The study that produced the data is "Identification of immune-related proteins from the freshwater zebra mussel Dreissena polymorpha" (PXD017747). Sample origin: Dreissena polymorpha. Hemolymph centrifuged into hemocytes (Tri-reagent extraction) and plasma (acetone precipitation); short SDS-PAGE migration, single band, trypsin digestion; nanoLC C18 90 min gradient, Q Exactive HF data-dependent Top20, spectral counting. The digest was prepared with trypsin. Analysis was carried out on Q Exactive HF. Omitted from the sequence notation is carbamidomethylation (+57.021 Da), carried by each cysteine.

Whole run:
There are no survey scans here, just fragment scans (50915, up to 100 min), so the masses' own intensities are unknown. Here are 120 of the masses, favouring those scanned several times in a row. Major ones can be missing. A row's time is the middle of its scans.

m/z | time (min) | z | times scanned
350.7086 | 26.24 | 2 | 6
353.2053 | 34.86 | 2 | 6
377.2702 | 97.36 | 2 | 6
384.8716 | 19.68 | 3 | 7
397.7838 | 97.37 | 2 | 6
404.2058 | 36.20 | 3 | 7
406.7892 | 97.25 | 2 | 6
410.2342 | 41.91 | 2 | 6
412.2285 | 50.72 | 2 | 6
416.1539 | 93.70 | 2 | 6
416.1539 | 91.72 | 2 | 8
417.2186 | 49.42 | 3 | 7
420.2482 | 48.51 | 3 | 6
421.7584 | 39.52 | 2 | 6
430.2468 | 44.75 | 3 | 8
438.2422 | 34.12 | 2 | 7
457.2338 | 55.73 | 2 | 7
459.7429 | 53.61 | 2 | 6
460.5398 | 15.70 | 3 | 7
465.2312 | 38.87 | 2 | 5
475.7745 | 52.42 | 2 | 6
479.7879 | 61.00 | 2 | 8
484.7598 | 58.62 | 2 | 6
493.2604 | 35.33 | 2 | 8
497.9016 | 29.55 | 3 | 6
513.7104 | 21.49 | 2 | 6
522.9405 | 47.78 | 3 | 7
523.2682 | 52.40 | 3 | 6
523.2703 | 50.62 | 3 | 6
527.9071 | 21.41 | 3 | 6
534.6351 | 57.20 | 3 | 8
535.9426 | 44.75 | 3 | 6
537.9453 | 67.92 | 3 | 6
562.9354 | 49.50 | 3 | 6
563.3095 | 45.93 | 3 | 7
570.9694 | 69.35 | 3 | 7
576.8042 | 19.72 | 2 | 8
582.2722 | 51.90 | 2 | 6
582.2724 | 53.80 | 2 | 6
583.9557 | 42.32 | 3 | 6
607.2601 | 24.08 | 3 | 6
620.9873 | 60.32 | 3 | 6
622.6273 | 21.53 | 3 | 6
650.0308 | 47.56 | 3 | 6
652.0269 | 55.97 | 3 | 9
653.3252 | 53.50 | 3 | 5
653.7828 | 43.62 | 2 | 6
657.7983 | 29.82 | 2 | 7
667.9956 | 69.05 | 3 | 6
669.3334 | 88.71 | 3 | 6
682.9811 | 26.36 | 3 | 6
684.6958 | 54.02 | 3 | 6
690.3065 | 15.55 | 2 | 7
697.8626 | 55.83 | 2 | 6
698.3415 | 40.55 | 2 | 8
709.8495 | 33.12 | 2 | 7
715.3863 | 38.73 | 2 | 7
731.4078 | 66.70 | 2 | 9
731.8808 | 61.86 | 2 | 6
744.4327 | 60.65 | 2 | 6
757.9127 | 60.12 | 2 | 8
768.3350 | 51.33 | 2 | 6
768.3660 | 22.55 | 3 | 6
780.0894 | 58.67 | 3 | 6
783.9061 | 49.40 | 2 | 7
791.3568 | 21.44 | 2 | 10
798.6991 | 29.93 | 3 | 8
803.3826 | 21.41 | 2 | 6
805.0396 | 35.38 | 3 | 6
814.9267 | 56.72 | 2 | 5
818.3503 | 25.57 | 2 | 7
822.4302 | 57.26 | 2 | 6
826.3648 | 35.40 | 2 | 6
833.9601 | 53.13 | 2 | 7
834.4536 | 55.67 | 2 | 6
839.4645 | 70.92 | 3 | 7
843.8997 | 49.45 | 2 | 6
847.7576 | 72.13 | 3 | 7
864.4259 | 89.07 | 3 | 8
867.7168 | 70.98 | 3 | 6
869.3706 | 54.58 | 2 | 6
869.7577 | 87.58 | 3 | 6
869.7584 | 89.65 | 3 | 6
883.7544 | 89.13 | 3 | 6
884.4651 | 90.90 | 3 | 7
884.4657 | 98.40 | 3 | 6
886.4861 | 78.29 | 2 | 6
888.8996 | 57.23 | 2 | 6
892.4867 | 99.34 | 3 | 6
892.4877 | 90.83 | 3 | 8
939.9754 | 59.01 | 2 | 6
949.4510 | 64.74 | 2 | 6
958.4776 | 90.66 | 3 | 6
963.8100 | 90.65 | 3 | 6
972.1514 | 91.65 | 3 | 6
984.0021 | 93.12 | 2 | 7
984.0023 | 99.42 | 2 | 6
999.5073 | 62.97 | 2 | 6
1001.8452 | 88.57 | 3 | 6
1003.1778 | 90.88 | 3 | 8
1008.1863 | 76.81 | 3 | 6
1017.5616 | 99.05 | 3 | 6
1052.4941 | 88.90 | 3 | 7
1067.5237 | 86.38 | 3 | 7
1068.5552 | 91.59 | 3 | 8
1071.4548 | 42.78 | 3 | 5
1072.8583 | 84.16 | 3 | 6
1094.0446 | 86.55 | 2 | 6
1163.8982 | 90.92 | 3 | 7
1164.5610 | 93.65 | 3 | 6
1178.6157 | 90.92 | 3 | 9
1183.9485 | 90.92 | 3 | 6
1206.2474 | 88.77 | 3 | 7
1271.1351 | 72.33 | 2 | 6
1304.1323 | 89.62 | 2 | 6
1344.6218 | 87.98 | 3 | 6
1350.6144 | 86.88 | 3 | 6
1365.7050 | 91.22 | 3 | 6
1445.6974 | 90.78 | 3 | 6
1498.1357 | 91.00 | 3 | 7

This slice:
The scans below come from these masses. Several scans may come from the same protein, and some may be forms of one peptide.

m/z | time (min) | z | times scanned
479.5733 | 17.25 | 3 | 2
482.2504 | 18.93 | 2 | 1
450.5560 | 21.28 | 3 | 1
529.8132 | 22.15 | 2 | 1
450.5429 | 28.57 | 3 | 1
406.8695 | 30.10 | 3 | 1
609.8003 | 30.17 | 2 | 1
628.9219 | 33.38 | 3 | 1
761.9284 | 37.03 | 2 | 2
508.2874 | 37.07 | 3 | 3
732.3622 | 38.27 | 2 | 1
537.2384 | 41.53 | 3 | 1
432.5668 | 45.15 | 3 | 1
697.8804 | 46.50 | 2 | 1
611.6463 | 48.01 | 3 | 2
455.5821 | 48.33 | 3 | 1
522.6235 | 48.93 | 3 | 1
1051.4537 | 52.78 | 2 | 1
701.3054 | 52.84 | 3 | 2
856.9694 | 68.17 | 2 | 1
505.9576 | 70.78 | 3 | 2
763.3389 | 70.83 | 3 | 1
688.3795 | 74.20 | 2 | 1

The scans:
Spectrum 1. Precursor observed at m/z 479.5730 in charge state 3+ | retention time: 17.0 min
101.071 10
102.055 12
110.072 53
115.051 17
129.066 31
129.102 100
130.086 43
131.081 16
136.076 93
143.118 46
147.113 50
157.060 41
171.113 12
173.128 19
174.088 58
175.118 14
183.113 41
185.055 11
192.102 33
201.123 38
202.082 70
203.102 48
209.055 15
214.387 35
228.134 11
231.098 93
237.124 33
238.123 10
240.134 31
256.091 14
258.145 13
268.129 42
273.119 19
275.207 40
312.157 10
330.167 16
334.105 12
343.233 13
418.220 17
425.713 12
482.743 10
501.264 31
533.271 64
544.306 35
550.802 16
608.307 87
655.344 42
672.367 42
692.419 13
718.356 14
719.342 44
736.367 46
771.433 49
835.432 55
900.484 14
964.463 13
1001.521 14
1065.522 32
Ions assigned: {"y1-18": 129.10, "y5": 608.31, "b2": 202.08, "y9^2": 533.27, "a2": 174.09, "y7": 835.43, "y1": 147.11, "y7-64": 771.43, "y6": 736.37, "y6-17": 719.34, "y1-17": 130.09, "y6-64": 672.37, "y2": 275.21, "y5-64": 544.31, "y9": 1065.52, "y9-64^2": 501.26, "int. SAV-18": 240.13, "b3": 273.12, "y7^2": 418.22, "int. VTE": 330.17, "y9-64": 1001.52, "y6-18": 718.36, "b3-17": 256.09, "int. SAV": 258.15, "int. GM[+15.9949]E": 334.11, "Imm-E": 102.06, "b2-17": 185.06, "Imm-Q": 101.07, "y8^2": 482.74, "int. VTE-18": 312.16}
Sequence: NSAVTEVQGM[+15.9949]EKK, probability 0.99

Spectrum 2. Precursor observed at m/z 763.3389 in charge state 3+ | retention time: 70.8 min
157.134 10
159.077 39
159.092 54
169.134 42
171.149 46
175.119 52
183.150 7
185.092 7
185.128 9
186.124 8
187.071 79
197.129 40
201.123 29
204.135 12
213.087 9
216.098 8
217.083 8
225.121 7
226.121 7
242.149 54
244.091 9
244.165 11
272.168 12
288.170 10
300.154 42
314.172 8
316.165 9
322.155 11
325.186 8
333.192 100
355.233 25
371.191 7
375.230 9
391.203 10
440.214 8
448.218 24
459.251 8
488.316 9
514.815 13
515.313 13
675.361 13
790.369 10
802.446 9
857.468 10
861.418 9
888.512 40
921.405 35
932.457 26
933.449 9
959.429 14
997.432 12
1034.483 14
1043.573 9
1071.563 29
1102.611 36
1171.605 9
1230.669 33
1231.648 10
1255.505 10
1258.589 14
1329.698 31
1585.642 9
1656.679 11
Ions assigned: {"y2": 333.19, "b2": 187.07, "Imm-W": 159.09, "b3": 300.15, "a2": 159.08, "y7": 921.41, "y3": 448.22, "y10": 1258.59, "y8": 1034.48, "y16^2": 959.43, "y6": 790.37, "y2-17": 316.17, "int. ELA": 314.17, "y3-17^2": 216.10, "b4": 371.19}
Sequence: GELATDNEEASHLMDNLDWK, probability 0.90

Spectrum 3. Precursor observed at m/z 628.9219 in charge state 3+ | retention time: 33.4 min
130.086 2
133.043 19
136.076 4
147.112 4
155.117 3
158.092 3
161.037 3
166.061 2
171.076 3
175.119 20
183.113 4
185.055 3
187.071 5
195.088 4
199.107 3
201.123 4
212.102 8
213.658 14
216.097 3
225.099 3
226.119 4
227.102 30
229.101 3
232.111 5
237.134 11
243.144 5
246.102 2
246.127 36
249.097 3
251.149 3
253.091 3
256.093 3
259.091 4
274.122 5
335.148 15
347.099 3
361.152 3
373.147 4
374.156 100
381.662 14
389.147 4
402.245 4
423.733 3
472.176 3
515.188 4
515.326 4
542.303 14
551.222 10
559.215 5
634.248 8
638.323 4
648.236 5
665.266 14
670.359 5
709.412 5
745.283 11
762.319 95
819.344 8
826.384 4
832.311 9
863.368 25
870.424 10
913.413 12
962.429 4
Ions assigned: {"y6": 762.32, "a2": 246.13, "y7": 863.37, "y1": 175.12, "a1": 133.04, "y2": 335.15, "y6^2": 381.66, "y5": 665.27, "b7-18": 745.28, "y4": 551.22, "b6": 634.25, "int. PN": 212.10, "int. GE": 187.07, "y5-17": 648.24, "b2": 274.12, "b5-18": 559.22, "y6-17^2": 373.15, "y8": 962.43, "int. VT": 201.12, "b3": 389.15, "int. VT-18": 183.11, "int. TP": 199.11, "int. GEC": 347.10, "a3": 361.15, "y1-17": 158.09}
Sequence: CIDTSGECVTPNSECR, probability 0.99

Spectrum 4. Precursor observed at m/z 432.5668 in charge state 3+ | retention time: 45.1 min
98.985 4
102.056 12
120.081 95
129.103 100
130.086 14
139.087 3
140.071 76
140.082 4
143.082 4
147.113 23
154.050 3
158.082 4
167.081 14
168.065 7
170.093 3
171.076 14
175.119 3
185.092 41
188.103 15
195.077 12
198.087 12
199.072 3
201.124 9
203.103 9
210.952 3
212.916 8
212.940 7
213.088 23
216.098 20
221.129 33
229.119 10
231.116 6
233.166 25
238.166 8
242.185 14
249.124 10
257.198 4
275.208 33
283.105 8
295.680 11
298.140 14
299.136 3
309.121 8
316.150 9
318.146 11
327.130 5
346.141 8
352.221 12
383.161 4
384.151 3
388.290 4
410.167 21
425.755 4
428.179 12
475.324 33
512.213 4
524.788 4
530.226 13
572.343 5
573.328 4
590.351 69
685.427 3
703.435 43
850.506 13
Ions assigned: {"y1-18": 129.10, "Imm-F": 120.08, "y5": 590.35, "y6": 703.44, "y4": 475.32, "y2": 275.21, "int. TF-28": 221.13, "b2-18": 213.09, "y1": 147.11, "int. TN": 216.10, "int. TN-28": 188.10, "y1-17": 130.09, "int. LK": 242.19, "int. IDS-18": 298.14, "y7": 850.51, "int. TN-18": 198.09, "a1": 102.06, "y6^2": 352.22, "b4-18": 428.18, "y5^2": 295.68, "int. TF": 249.12, "int. ID": 229.12, "int. SL": 201.12, "int. IDS": 316.15, "a2": 203.10, "y4^2": 238.17, "y5-18": 572.34, "b3-18": 327.13, "y2-18": 257.20, "y9-17^2": 524.79, "y7^2": 425.76, "y3": 388.29, "y5-17": 573.33, "y6-18": 685.43}
Sequence: ETNTFIDSLKK, probability 0.99

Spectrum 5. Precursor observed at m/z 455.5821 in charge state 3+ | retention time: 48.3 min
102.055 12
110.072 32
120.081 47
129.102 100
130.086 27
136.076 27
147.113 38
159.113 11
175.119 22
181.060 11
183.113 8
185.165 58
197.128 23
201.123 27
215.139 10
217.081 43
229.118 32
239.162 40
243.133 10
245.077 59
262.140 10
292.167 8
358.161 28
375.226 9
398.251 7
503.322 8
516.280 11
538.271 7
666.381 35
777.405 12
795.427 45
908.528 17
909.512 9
Ions assigned: {"y1-18": 129.10, "a2": 185.17, "y6": 795.43, "y1": 147.11, "y5": 666.38, "int. LDE": 358.16, "y1-17": 130.09, "Imm-Y": 136.08, "Imm-E": 102.06, "y6-18": 777.41, "y2": 262.14, "y3": 375.23, "y4": 503.32}
Sequence: VLDEIEYKIDK, probability 0.99

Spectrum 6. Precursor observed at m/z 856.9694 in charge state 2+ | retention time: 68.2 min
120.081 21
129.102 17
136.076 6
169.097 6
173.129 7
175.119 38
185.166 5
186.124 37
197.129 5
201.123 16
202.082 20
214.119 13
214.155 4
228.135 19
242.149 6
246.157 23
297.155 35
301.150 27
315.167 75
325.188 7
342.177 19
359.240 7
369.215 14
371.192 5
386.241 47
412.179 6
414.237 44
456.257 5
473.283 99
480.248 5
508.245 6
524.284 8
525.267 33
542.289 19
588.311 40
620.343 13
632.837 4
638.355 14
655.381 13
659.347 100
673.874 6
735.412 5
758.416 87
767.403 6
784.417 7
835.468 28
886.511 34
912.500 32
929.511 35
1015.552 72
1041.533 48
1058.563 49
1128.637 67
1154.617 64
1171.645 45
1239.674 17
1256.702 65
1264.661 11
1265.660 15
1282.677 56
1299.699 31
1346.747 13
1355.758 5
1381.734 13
Ions assigned: {"y6": 659.35, "y4": 473.28, "y7": 758.42, "b3": 315.17, "y10-17": 1154.62, "y11-17": 1282.68, "y9": 1058.56, "y9-17": 1041.53, "a4": 386.24, "y10": 1171.65, "b4": 414.24, "y5": 588.31, "y1": 175.12, "int. NV-28": 186.12, "y8": 929.51, "b3-18": 297.16, "b5-17": 525.27, "y11": 1299.70, "int. EK[+43.0058]": 301.15, "y2": 246.16, "int. SN": 202.08, "int. NVQ": 342.18, "b5": 542.29, "int. VQ": 228.14, "b2": 201.12, "b6-17": 638.36, "int. NV": 214.12, "b6": 655.38, "y12-17": 1381.73, "b5-18": 524.28, "y3": 359.24, "b7": 784.42, "a2": 173.13, "int. QL": 242.15, "int. QLE": 371.19, "y4-17": 456.26, "int. QL-28": 214.16}
Sequence: LSNVQLEK[+43.0058]VADNIAR, probability 0.90

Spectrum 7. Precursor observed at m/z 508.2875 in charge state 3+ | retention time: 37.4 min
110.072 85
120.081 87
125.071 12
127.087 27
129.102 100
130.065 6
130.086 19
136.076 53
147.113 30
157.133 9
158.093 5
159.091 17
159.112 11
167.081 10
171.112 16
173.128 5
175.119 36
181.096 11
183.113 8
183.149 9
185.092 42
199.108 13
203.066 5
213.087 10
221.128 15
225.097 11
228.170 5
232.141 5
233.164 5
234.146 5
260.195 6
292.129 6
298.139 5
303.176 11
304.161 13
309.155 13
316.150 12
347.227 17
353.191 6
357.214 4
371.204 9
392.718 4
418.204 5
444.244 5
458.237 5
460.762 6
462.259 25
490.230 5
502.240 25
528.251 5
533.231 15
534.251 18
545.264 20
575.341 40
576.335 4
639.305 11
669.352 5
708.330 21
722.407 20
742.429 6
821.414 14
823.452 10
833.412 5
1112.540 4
Ions assigned: {"y1-18": 129.10, "Imm-F": 120.08, "y5": 575.34, "y1": 147.11, "y4": 462.26, "y6": 722.41, "y1-17": 130.09, "y3": 347.23, "int. IDS": 316.15, "y7": 823.45, "y6-17^2": 353.19, "y2": 260.20, "b2": 228.17, "int. IDS-18": 298.14, "y4-18": 444.24, "int. VKE": 357.21, "b7-17^2": 392.72}
Sequence: KVKETNTFIDSLK, probability 0.99

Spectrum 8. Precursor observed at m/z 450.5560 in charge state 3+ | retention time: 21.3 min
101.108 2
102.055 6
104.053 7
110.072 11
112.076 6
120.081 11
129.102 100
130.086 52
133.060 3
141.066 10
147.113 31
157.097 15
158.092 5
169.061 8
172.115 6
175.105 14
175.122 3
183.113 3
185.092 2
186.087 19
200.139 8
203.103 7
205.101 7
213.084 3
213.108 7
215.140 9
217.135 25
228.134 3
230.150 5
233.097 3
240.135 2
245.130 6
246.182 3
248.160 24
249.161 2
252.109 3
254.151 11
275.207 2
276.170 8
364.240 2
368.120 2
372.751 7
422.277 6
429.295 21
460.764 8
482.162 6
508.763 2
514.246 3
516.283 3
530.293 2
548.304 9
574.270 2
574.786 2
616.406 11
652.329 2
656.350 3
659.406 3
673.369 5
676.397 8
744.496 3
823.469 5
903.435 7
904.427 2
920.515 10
Ions assigned: {"y1-18": 129.10, "y1-17": 130.09, "y1": 147.11, "a2": 175.11, "Imm-F": 120.08, "Imm-H": 110.07, "Imm-M": 104.05, "b2": 203.10, "y7": 903.44, "int. NHDD": 482.16, "y3": 422.28, "y5": 652.33, "int. HDD": 368.12, "y8^2": 508.76, "Imm-K": 101.11, "b2-18": 185.09, "y2": 275.21}
Sequence: TTMINHDDFKK, probability 0.99
Another precursor seems to contribute: ANLEPFKGKDTK (3+), giving b2 186.09, y2 248.16, y5 548.30, y6 676.40, y7 823.47, y8 920.52

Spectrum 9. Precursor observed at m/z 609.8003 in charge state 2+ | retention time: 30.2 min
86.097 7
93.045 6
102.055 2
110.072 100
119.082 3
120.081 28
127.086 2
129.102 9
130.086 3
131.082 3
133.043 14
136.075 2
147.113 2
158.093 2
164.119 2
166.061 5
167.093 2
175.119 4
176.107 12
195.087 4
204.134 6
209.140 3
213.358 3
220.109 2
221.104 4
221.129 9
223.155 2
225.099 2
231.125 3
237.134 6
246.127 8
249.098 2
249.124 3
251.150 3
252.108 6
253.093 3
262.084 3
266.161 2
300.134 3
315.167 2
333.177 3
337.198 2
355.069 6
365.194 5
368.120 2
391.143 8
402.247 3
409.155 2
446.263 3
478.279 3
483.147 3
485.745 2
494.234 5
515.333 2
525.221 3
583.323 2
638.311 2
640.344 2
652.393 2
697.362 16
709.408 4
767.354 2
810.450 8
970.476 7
Ions assigned: {"Imm-H": 110.07, "Imm-F": 120.08, "y7": 697.36, "Imm-C(cam)": 133.04, "a2": 221.13, "y1-18": 129.10, "y8": 810.45, "b3-18": 391.14, "Imm-L/I": 86.10, "y9": 970.48, "y2": 204.13, "int. GGH": 252.11, "int. IGGH": 365.19, "int. GH": 195.09, "int. HI": 251.15, "y1-17": 130.09, "y3": 333.18, "b2": 249.12, "y4": 446.26, "y6": 640.34, "int. HI-28": 223.16, "y1": 147.11, "int. GH-28": 167.09, "y3-18": 315.17, "b3": 409.16, "y5": 583.32, "Imm-E": 102.06, "y9^2": 485.75}
Sequence: FTCIGGHIEGK, probability 0.99

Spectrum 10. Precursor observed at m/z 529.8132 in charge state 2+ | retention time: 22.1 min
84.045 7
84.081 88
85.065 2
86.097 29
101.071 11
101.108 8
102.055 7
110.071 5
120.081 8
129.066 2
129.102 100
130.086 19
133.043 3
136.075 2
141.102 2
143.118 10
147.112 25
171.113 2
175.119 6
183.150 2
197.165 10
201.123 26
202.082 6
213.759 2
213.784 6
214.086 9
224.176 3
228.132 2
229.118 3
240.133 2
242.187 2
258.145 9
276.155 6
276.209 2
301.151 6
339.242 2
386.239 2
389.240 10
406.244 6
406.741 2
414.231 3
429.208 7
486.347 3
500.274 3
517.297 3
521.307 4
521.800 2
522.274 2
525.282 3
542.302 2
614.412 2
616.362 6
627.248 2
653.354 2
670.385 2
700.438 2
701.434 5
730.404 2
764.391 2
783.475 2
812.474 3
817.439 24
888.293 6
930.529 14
Ions assigned: {"y1-18": 129.10, "Imm-K-17": 84.08, "Imm-L/I": 86.10, "y1": 147.11, "y7": 817.44, "y1-17": 130.09, "y8": 930.53, "Imm-Q": 101.07, "y3": 389.24, "y2-18": 258.15, "a1": 101.11, "Imm-E": 102.06, "Imm-E-18": 84.05, "int. SNVQ": 429.21, "int. SNV": 301.15, "y2": 276.16, "y5": 616.36, "prec-17^2": 521.31, "b2-18": 224.18, "y4": 517.30, "y4-17": 500.27, "b2": 242.19, "b7": 783.48, "y6": 730.40, "b6": 670.39, "b6-17": 653.35}
Sequence: KLSNVQLEK, probability 0.99

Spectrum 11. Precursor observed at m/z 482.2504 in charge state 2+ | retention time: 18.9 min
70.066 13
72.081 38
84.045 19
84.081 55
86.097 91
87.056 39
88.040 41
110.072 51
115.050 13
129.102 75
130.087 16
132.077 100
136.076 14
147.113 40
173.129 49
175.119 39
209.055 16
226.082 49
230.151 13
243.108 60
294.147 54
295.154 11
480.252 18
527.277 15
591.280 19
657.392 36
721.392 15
Ions assigned: {"Imm-L/I": 86.10, "y1-18": 129.10, "b2": 243.11, "Imm-K-17": 84.08, "y2": 294.15, "b2-17": 226.08, "y1": 147.11, "a1": 87.06, "Imm-V": 72.08, "y6-64": 657.39, "Imm-Q-17": 84.05, "y5-17": 591.28, "y4": 480.25, "y1-17": 130.09, "y6": 721.39, "y2-64": 230.15}
Sequence: NQLQSVM[+15.9949]K, probability 0.99

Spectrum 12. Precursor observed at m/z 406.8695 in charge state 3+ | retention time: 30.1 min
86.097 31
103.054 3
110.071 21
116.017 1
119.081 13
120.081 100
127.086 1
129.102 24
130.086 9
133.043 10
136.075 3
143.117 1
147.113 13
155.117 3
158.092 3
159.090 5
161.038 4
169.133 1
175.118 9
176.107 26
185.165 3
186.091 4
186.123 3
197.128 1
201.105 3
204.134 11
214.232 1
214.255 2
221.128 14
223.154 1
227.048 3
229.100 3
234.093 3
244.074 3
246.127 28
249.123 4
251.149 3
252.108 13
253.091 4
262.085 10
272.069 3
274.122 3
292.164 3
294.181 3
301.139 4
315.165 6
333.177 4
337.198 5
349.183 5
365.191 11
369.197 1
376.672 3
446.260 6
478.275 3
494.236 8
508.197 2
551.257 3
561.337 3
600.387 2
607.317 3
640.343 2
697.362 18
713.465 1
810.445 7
The same neutral mass as scan 9, at another charge and at about the same time. Shared peaks include scan 9's b2, y1, y2, y3, y4, y6, y7 and y8.
Ions assigned: {"Imm-F": 120.08, "Imm-L/I": 86.10, "int. CI-28": 246.13, "y1-18": 129.10, "Imm-H": 110.07, "y7": 697.36, "a2": 221.13, "int. GGH": 252.11, "y1": 147.11, "int. IGGH": 365.19, "y2": 204.13, "Imm-C(cam)": 133.04, "int. TC": 262.09, "y1-17": 130.09, "y8": 810.45, "y4": 446.26, "y3-18": 315.17, "y7^2": 349.18, "y3": 333.18, "b2": 249.12, "y2-18": 186.12, "int. TC-18": 244.07, "int. HI": 251.15, "y5^2": 292.16, "int. CI": 274.12, "y6": 640.34, "int. HI-28": 223.15}
Sequence: FTCIGGHIEGK, probability 0.99

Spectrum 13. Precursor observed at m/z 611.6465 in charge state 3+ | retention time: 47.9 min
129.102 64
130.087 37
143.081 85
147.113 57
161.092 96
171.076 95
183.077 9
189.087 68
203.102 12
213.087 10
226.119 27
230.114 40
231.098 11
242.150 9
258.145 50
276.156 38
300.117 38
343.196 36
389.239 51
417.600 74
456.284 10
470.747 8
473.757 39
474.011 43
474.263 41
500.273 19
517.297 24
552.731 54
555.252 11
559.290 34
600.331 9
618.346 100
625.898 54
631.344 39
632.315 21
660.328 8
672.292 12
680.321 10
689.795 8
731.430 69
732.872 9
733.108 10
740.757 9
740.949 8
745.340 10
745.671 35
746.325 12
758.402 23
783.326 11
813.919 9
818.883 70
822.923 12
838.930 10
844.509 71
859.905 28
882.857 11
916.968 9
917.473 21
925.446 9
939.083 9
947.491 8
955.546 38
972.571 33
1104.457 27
Ions assigned: {"y5": 618.35, "a2": 161.09, "b2-18": 171.08, "y7": 844.51, "y6": 731.43, "b2": 189.09, "y1-18": 129.10, "y1": 147.11, "y3": 389.24, "y2-18": 258.15, "int. TQ": 230.11, "y8-17": 955.55, "b3-18": 300.12, "y2": 276.16, "y1-17": 130.09, "int. LTQ": 343.20, "y8": 972.57, "y4": 517.30, "y13^2": 758.40, "y4-17": 500.27, "y14^2": 822.92, "int. TE-28": 203.10, "int. TE": 231.10, "int. TE-18": 213.09, "int. QLLT": 456.28, "prec^2": 916.97, "y14-18^2": 813.92, "int. QL": 242.15, "y5-18": 600.33}
Sequence: STEADDNKQLLTQLEK, probability 0.99

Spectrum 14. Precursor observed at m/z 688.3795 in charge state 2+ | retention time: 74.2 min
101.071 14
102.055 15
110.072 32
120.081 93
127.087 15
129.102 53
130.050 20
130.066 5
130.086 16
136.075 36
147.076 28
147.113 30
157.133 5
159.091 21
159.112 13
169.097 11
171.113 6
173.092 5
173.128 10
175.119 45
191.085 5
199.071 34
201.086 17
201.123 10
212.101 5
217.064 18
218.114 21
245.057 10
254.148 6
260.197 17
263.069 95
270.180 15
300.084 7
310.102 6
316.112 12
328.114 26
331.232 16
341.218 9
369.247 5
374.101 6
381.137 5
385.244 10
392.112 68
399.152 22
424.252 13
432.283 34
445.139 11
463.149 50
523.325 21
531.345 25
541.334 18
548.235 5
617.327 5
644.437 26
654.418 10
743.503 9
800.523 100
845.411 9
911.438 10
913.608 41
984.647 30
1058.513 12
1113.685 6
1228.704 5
Ions assigned: {"y8": 800.52, "b2": 263.07, "b3": 392.11, "y1-18": 129.10, "b4": 463.15, "y9": 913.61, "y4": 432.28, "b2-64": 199.07, "y10": 984.65, "y1": 147.11, "b3-64": 328.11, "y6": 644.44, "y5": 531.35, "b4-64": 399.15, "int. EA": 201.09, "y2": 260.20, "y1-17": 130.09, "y3": 331.23, "Imm-E": 102.06, "int. IGV": 270.18, "int. DEA": 316.11, "b4-18": 445.14, "b2-18": 245.06, "int. IVTA": 385.24, "int. VT": 201.12, "int. VT-28": 173.13, "b8": 845.41, "y7": 743.50, "int. AIGV": 341.22, "b3-18": 374.10, "y11": 1113.69, "int. IG": 171.11, "int. GVIV": 369.25, "int. TA": 173.09, "y12": 1228.70}
Sequence: M[+15.9949]DEAIGVIVTAIK, probability 0.99

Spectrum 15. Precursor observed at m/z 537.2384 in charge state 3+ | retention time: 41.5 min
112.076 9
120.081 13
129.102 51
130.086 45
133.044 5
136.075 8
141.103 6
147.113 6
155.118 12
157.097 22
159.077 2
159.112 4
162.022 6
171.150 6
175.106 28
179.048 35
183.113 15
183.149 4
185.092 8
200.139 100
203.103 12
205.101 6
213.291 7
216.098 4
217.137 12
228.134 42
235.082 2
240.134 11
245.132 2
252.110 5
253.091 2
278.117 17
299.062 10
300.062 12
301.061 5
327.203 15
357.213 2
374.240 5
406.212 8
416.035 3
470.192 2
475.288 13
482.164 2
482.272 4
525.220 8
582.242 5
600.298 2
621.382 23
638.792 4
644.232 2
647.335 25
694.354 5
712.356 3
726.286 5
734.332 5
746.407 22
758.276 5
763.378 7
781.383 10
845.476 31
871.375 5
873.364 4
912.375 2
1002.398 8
Ions assigned: {"y1": 179.05, "a2": 175.11, "y2": 278.12, "Imm-F": 120.08, "b2": 203.10, "y3": 406.21, "b2-18": 185.09, "y8^2": 525.22, "y9^2": 582.24, "Imm-C(cam)": 133.04, "y7": 912.38}
Sequence: TTMINHDDFQ[+0.9840]KVC, probability 0.90

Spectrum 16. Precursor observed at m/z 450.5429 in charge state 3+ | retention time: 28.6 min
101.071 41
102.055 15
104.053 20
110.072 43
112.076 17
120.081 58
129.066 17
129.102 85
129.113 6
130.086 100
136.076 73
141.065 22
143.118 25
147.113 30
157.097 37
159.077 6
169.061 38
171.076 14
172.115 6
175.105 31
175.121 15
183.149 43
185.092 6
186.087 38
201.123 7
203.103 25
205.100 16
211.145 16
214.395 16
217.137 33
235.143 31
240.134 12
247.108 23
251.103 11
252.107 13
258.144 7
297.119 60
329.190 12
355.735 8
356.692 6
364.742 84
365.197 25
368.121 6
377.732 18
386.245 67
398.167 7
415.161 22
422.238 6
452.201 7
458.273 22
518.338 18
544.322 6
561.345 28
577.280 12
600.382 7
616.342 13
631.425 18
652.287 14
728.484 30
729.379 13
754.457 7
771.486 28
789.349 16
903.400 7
Against scan 15, the neutral mass is about 260.09 Da lighter. The peaks in common include scan 15's b2. Moved by the same mass, divided by the ion's charge: that scan's y7 to 652.29 (y5 here), y9^2 to 452.20 (y7^2 here).
Ions assigned: {"y1-17": 130.09, "y1-18": 129.10, "Imm-F": 120.08, "Imm-H": 110.07, "Imm-Q": 101.07, "a2": 175.11, "y1": 147.11, "b2": 203.10, "Imm-M": 104.05, "y6": 789.35, "y5": 652.29, "y7^2": 452.20, "y7": 903.40, "y2-17": 258.14, "int. HDD": 368.12, "b2-18": 185.09, "y3": 422.24}
Sequence: TTMINHDDFQK, probability 0.99

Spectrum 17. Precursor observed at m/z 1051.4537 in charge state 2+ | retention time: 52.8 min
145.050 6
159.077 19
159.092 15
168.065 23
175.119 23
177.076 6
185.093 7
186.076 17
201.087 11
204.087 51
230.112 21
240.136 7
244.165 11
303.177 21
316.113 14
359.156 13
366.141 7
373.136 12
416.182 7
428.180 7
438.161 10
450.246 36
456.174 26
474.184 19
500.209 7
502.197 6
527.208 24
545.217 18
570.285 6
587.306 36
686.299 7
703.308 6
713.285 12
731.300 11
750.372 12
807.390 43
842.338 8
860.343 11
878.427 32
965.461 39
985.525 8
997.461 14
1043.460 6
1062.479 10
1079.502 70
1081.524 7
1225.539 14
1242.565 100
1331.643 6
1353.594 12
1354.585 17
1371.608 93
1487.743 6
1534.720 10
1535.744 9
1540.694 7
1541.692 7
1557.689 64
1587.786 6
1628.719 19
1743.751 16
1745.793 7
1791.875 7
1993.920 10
Ions assigned: {"y10": 1242.57, "y11": 1371.61, "y9": 1079.50, "y12": 1557.69, "y6": 807.39, "y8": 965.46, "y4": 587.31, "y3": 450.25, "y7": 878.43, "b5-18": 456.17, "b6-18": 527.21, "y1": 175.12, "b3": 230.11, "y2": 303.18, "y13": 1628.72, "b2": 159.08, "b5": 474.18, "b6": 545.22, "y11-17": 1354.59, "y14": 1743.75, "Imm-W": 159.09, "y10-17": 1225.54, "int. AED": 316.11, "b4": 359.16, "y5": 750.37, "y11-18": 1353.59, "int. GAED": 373.14, "b7-18": 713.29, "b7": 731.30, "b8": 860.34, "int. AE": 201.09, "y9-17": 1062.48, "b8-18": 842.34, "int. EDAW": 502.20, "y4-17": 570.29, "a7": 703.31}
Sequence: TGAEDAWEYNSAGYHFQR, probability 0.99

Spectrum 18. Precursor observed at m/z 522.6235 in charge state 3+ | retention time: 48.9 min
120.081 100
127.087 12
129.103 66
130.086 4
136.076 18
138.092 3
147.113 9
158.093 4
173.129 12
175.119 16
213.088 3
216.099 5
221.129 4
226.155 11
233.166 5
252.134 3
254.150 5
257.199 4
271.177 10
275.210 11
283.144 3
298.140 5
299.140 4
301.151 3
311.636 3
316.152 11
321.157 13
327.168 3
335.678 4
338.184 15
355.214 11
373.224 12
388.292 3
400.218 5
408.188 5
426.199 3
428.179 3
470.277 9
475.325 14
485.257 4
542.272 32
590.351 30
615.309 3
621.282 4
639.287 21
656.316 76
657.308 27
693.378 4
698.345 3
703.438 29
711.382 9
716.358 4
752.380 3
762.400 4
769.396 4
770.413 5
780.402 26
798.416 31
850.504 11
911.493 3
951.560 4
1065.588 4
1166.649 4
Relative to scan 4, the neutral mass is about 270.17 Da heavier. The peaks in common include scan 4's y1, y2, y3, y4, y5, y6 and y7.
Ions assigned: {"Imm-F": 120.08, "y1-18": 129.10, "y5": 590.35, "y6": 703.44, "y4": 475.33, "b2-18^2": 127.09, "int. IDS": 316.15, "y7": 850.50, "y2": 275.21, "b2": 271.18, "y1": 147.11, "b2-17": 254.15, "b3": 400.22, "int. IDS-18": 298.14, "y9": 1065.59, "b6": 716.36, "y8": 951.56, "y2-18": 257.20, "y1-17": 130.09, "y10": 1166.65, "b6-18": 698.35, "b5": 615.31, "y3": 388.29}
Sequence: [+43.0058]-VKETNTFIDSLKK, probability 0.55 / VK[+43.0058]ETNTFIDSLKK, probability 0.30
The peaks do not settle the modification site.

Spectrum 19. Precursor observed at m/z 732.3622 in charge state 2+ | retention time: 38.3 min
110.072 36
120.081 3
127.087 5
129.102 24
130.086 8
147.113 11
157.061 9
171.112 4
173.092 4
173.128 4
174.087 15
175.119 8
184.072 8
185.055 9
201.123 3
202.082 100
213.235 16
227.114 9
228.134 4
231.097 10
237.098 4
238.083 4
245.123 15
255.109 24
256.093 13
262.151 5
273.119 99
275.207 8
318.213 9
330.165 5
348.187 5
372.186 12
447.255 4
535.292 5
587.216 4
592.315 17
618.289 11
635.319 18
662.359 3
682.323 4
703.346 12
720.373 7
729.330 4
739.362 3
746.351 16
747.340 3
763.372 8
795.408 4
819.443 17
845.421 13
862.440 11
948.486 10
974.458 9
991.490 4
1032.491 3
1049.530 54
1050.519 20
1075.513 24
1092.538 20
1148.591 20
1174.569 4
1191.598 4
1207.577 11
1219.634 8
Relative to scan 1, this peptide measures about 27.01 Da heavier. Recurring here: that scan's b2, b3 and y1. Moved by the same mass: scan 1's y5 to 635.32, y6 to 763.37, y7 to 862.44, y9 to 1092.54.
Ions assigned: {"b2": 202.08, "b3": 273.12, "b3-18": 255.11, "y1-18": 129.10, "y9-17": 1075.51, "y9": 1092.54, "y5": 635.32, "y6-17": 746.35, "a3": 245.12, "a2": 174.09, "b3-17": 256.09, "y7-17": 845.42, "b4": 372.19, "y1": 147.11, "y5-17": 618.29, "y7": 862.44, "int. TE": 231.10, "y8-17": 974.46, "y2": 318.21, "b2-17": 185.06, "y1-17": 130.09, "y6": 763.37, "b2-18": 184.07, "int. VTE": 330.17, "y10": 1191.60, "y8": 991.49, "y10-17": 1174.57, "y3": 447.26, "int. AV": 171.11, "int. VQ": 228.13, "int. VT-28": 173.13, "int. VT": 201.12}
Sequence: NSAVTEVQGMEK[+43.0058]K, probability 0.90

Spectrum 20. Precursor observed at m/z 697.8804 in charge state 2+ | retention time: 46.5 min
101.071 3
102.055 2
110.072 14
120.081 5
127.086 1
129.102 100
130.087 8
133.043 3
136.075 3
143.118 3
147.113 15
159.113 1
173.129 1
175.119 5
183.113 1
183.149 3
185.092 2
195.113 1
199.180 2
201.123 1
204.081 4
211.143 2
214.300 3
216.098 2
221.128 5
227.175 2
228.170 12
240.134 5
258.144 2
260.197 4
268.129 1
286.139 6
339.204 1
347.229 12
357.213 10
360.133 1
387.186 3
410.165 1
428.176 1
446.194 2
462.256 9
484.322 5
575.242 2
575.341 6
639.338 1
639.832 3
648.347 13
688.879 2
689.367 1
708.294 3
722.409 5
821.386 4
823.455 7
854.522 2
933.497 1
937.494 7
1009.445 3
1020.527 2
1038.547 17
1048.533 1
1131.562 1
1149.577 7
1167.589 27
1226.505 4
Relative to scan 7, this peptide measures about 128.09 Da lighter. The peaks in common include that scan's y1, y2, y3, y4, y5, y6 and y7.
Ions assigned: {"y1-18": 129.10, "y10": 1167.59, "y9": 1038.55, "y1": 147.11, "y11^2": 648.35, "y3": 347.23, "b2": 228.17, "b3": 357.21, "y4": 462.26, "y1-17": 130.09, "y10-18": 1149.58, "y7": 823.46, "y8": 937.49, "y5": 575.34, "Imm-F": 120.08, "y6": 722.41, "int. KE-18": 240.13, "y2": 260.20, "y11-17^2": 639.83, "b2-17": 211.14, "int. KE": 258.14, "int. TN": 216.10, "y9-18": 1020.53, "Imm-E": 102.06, "prec-18^2": 688.88, "int. SL": 201.12, "b3-18": 339.20, "y11-18^2": 639.34, "b9": 1048.53, "prec-17^2": 689.37, "int. SL-18": 183.11, "int. SL-28": 173.13, "b8": 933.50}
Sequence: VKETNTFIDSLK, probability 0.99

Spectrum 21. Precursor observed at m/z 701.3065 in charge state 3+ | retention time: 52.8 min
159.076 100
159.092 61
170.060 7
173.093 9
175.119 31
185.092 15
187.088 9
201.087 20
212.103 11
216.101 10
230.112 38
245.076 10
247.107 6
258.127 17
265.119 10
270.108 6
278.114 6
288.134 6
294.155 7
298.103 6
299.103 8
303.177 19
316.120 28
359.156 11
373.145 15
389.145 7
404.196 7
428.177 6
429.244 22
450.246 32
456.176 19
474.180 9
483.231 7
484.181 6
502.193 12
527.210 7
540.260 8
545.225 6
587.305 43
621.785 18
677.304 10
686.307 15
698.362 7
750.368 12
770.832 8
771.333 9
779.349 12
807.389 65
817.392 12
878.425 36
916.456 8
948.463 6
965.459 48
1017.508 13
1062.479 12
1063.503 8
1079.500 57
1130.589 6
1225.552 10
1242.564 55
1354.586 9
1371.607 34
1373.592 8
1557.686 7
The same neutral mass as scan 17, in a different charge state and at about the same time. Recurring here: that scan's y5, y6, y7, y8, y9, y10, y11 and y12.
Ions assigned: {"b2": 159.08, "y6": 807.39, "Imm-W": 159.09, "y9": 1079.50, "y10": 1242.56, "y8": 965.46, "y4": 587.31, "b3": 230.11, "y7": 878.43, "y11": 1371.61, "y3": 450.25, "y1": 175.12, "int. AE": 201.09, "y2": 303.18, "b5-18": 456.18, "y10^2": 621.79, "y11^2": 686.31, "y5": 750.37, "y9-17": 1062.48, "int. EDAW": 502.19, "y12^2": 779.35, "b4": 359.16, "b3-18": 212.10, "y11-18^2": 677.30, "int. ED": 245.08, "y12-17^2 13C": 771.33, "b5": 474.18, "int. AE-28": 173.09, "y11-17": 1354.59, "y12-17^2": 770.83, "y9^2": 540.26, "b6-18": 527.21, "y8^2": 483.23, "y12": 1557.69, "y6^2": 404.20, "y4^2": 294.16, "int. YN": 278.11, "b6": 545.23}
Sequence: TGAEDAWEYNSAGYHFQR, probability 0.99

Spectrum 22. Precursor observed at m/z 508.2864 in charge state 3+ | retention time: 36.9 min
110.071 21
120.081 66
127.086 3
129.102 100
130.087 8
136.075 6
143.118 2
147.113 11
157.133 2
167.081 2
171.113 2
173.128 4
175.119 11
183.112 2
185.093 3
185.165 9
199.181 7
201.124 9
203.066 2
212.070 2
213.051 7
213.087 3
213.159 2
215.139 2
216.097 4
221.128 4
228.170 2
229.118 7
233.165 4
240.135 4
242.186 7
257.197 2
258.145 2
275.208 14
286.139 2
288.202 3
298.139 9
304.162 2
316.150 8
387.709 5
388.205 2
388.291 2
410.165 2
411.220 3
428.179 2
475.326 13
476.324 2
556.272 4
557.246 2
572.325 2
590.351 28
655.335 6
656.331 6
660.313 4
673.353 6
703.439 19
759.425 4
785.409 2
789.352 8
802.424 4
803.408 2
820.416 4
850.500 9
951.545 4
Relative to scan 20, the neutral mass is about 128.09 Da heavier. Shared peaks include scan 20's b2 and y1. Shifted by that mass: scan 20's y2 to 388.29 (y3 here), y3 to 475.33 (y4 here), y4 to 590.35 (y5 here), y5 to 703.44 (y6 here), y6 to 850.50 (y7 here).
Ions assigned: {"y1-18": 129.10, "Imm-F": 120.08, "y5": 590.35, "y6": 703.44, "y2": 275.21, "y4": 475.33, "y1": 147.11, "int. SL": 201.12, "int. IDS-18": 298.14, "y7": 850.50, "int. IDS": 316.15, "y1-17": 130.09, "int. LK": 242.19, "int. ID": 229.12, "b6": 673.35, "b6-17": 656.33, "b6-18": 655.34, "int. TN": 216.10, "b7": 820.42, "int. KE-18": 240.14, "y8": 951.55, "int. SL-28": 173.13, "b2": 228.17, "y3": 388.29, "int. KE": 258.15, "int. DS": 203.07, "y2-18": 257.20, "int. SL-18": 183.11}
Sequence: VKETNTFIDSLKK, probability 0.99

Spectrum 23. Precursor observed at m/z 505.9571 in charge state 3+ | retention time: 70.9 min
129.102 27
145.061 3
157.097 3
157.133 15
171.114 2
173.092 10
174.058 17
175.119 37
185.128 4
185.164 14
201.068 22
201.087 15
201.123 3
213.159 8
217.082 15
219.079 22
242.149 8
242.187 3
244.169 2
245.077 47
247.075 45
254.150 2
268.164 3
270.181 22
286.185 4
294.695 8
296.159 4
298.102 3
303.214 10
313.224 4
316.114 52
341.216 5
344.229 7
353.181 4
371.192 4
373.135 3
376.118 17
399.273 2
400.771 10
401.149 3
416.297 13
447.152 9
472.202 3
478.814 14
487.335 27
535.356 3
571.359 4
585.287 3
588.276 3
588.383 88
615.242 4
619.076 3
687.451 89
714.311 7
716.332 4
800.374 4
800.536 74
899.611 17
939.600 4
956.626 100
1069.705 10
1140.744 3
Ions assigned: {"y9": 956.63, "y6": 687.45, "y5": 588.38, "y7": 800.54, "int. DEA": 316.11, "int. DE": 245.08, "b2": 247.08, "y1": 175.12, "int. GV-28": 129.10, "y4": 487.34, "a2": 219.08, "int. IGV": 270.18, "y8": 899.61, "b3": 376.12, "int. DE-28": 217.08, "int. EA": 201.09, "int. AI-28": 157.13, "y9^2": 478.81, "int. VI-28": 185.16, "y3": 416.30, "y2": 303.21, "y7^2": 400.77, "y10": 1069.71, "int. TA": 173.09, "b4": 447.15, "y5^2": 294.70, "int. AIG": 242.15, "int. VI": 213.16, "y6^2": 344.23, "int. AIGV": 341.22, "int. EAIG": 371.19, "y2-17": 286.19, "int. AI": 185.13, "y9-17": 939.60, "int. AIK": 313.22, "b7": 716.33, "y5-17": 571.36, "y10^2": 535.36, "int. GV": 157.10, "int. IK": 242.19, "y11": 1140.74, "int. DEA-18": 298.10, "int. VT": 201.12, "y4^2": 244.17, "y3-17": 399.27, "int. IG": 171.11}
Sequence: MDEAIGVIVTAIKR, probability 0.99

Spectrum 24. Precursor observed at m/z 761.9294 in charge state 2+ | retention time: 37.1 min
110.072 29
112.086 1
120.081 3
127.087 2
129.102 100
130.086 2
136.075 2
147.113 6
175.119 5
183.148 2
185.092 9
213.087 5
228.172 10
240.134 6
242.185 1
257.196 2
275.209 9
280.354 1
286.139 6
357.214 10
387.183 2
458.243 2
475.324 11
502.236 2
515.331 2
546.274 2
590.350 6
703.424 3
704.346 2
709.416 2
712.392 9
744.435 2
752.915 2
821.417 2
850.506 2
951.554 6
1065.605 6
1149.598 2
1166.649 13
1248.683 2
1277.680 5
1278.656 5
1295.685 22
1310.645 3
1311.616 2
The same neutral mass as scan 22, at another charge and at about the same time. Recurring here: scan 22's b2, y1, y2, y4, y5, y7 and y8.
Ions assigned: {"y1-18": 129.10, "y11": 1295.69, "y10": 1166.65, "y4": 475.32, "b3": 357.21, "b2": 228.17, "y2": 275.21, "y12^2": 712.39, "y9": 1065.61, "y5": 590.35, "y8": 951.55, "y1": 147.11, "y11-17": 1278.66, "y11-18": 1277.68, "Imm-F": 120.08, "y1-17": 130.09, "y7": 850.51, "prec-18^2": 752.92, "y2-18": 257.20, "b8-18^2": 458.24, "int. LK": 242.19}
Sequence: VKETNTFIDSLKK, probability 0.99

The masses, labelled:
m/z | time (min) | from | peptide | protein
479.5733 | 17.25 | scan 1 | NSAVTEVQGM[+15.9949]EKK | Apple domain-containing protein (A0A9D4BQ93)
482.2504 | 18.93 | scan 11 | NQLQSVM[+15.9949]K | Uncharacterized protein (A0A9D4GP61)
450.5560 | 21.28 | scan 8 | TTMINHDDFKK | Uncharacterized protein (A0A9D4GP61)
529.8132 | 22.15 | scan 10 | KLSNVQLEK | Apple domain-containing protein (A0A9D4BQ93)
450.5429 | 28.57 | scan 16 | TTMINHDDFQK | Uncharacterized protein (A0A9D4GP61)
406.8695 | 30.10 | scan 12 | FTCIGGHIEGK | Uncharacterized protein (A0A9D4GP61)
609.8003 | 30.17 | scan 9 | FTCIGGHIEGK | Uncharacterized protein (A0A9D4GP61)
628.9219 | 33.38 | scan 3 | CIDTSGECVTPNSECR | Apple domain-containing protein (A0A9D4BQ93)
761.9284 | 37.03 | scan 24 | VKETNTFIDSLKK | a variant or close relative of Apple domain-containing protein (A0A9D4BQ93)
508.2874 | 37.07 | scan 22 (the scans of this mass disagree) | VKETNTFIDSLKK | a variant or close relative of Apple domain-containing protein (A0A9D4BQ93)
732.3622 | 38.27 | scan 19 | NSAVTEVQGMEK[+43.0058]K | Apple domain-containing protein (A0A9D4BQ93)
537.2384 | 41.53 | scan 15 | TTMINHDDFQ[+0.9840]KVC | a variant or close relative of Uncharacterized protein (A0A9D4GP61)
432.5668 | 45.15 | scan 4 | ETNTFIDSLKK | Apple domain-containing protein (A0A9D4BQ93)
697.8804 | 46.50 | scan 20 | VKETNTFIDSLK | a variant or close relative of Apple domain-containing protein (A0A9D4BQ93)
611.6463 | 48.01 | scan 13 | STEADDNKQLLTQLEK | Apple domain-containing protein (A0A9D4BQ93)
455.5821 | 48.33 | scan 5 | VLDEIEYKIDK | Apple domain-containing protein (A0A9D4BQ93)
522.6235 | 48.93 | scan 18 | [+43.0058]-VKETNTFIDSLKK (site uncertain) | a variant or close relative of Apple domain-containing protein (A0A9D4BQ93)
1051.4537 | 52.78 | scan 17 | TGAEDAWEYNSAGYHFQR | Apple domain-containing protein (A0A9D4BQ93)
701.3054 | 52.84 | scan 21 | TGAEDAWEYNSAGYHFQR | Apple domain-containing protein (A0A9D4BQ93)
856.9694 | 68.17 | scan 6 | LSNVQLEK[+43.0058]VADNIAR | Apple domain-containing protein (A0A9D4BQ93)
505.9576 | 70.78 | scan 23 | MDEAIGVIVTAIKR | Apple domain-containing protein (A0A9D4BQ93)
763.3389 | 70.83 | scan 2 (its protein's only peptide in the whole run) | GELATDNEEASHLMDNLDWK | Dienelactone hydrolase domain-containing protein (A0A9D4DHS5) (rests on one peptide)
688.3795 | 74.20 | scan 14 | M[+15.9949]DEAIGVIVTAIK | Apple domain-containing protein (A0A9D4BQ93)

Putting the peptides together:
- Scans 1, 3, 4, 5, 6, 7, 10, 13, 14, 17, 18, 19, 20, 21, 22, 23 and 24: 13 peptides of Apple domain-containing protein (DPMN_079642, A0A9D4BQ93) or of its close relatives.
- Scans 8, 9, 11, 12, 15 and 16: 5 peptides of Uncharacterized protein (DPMN_122179, A0A9D4GP61) or of its close relatives.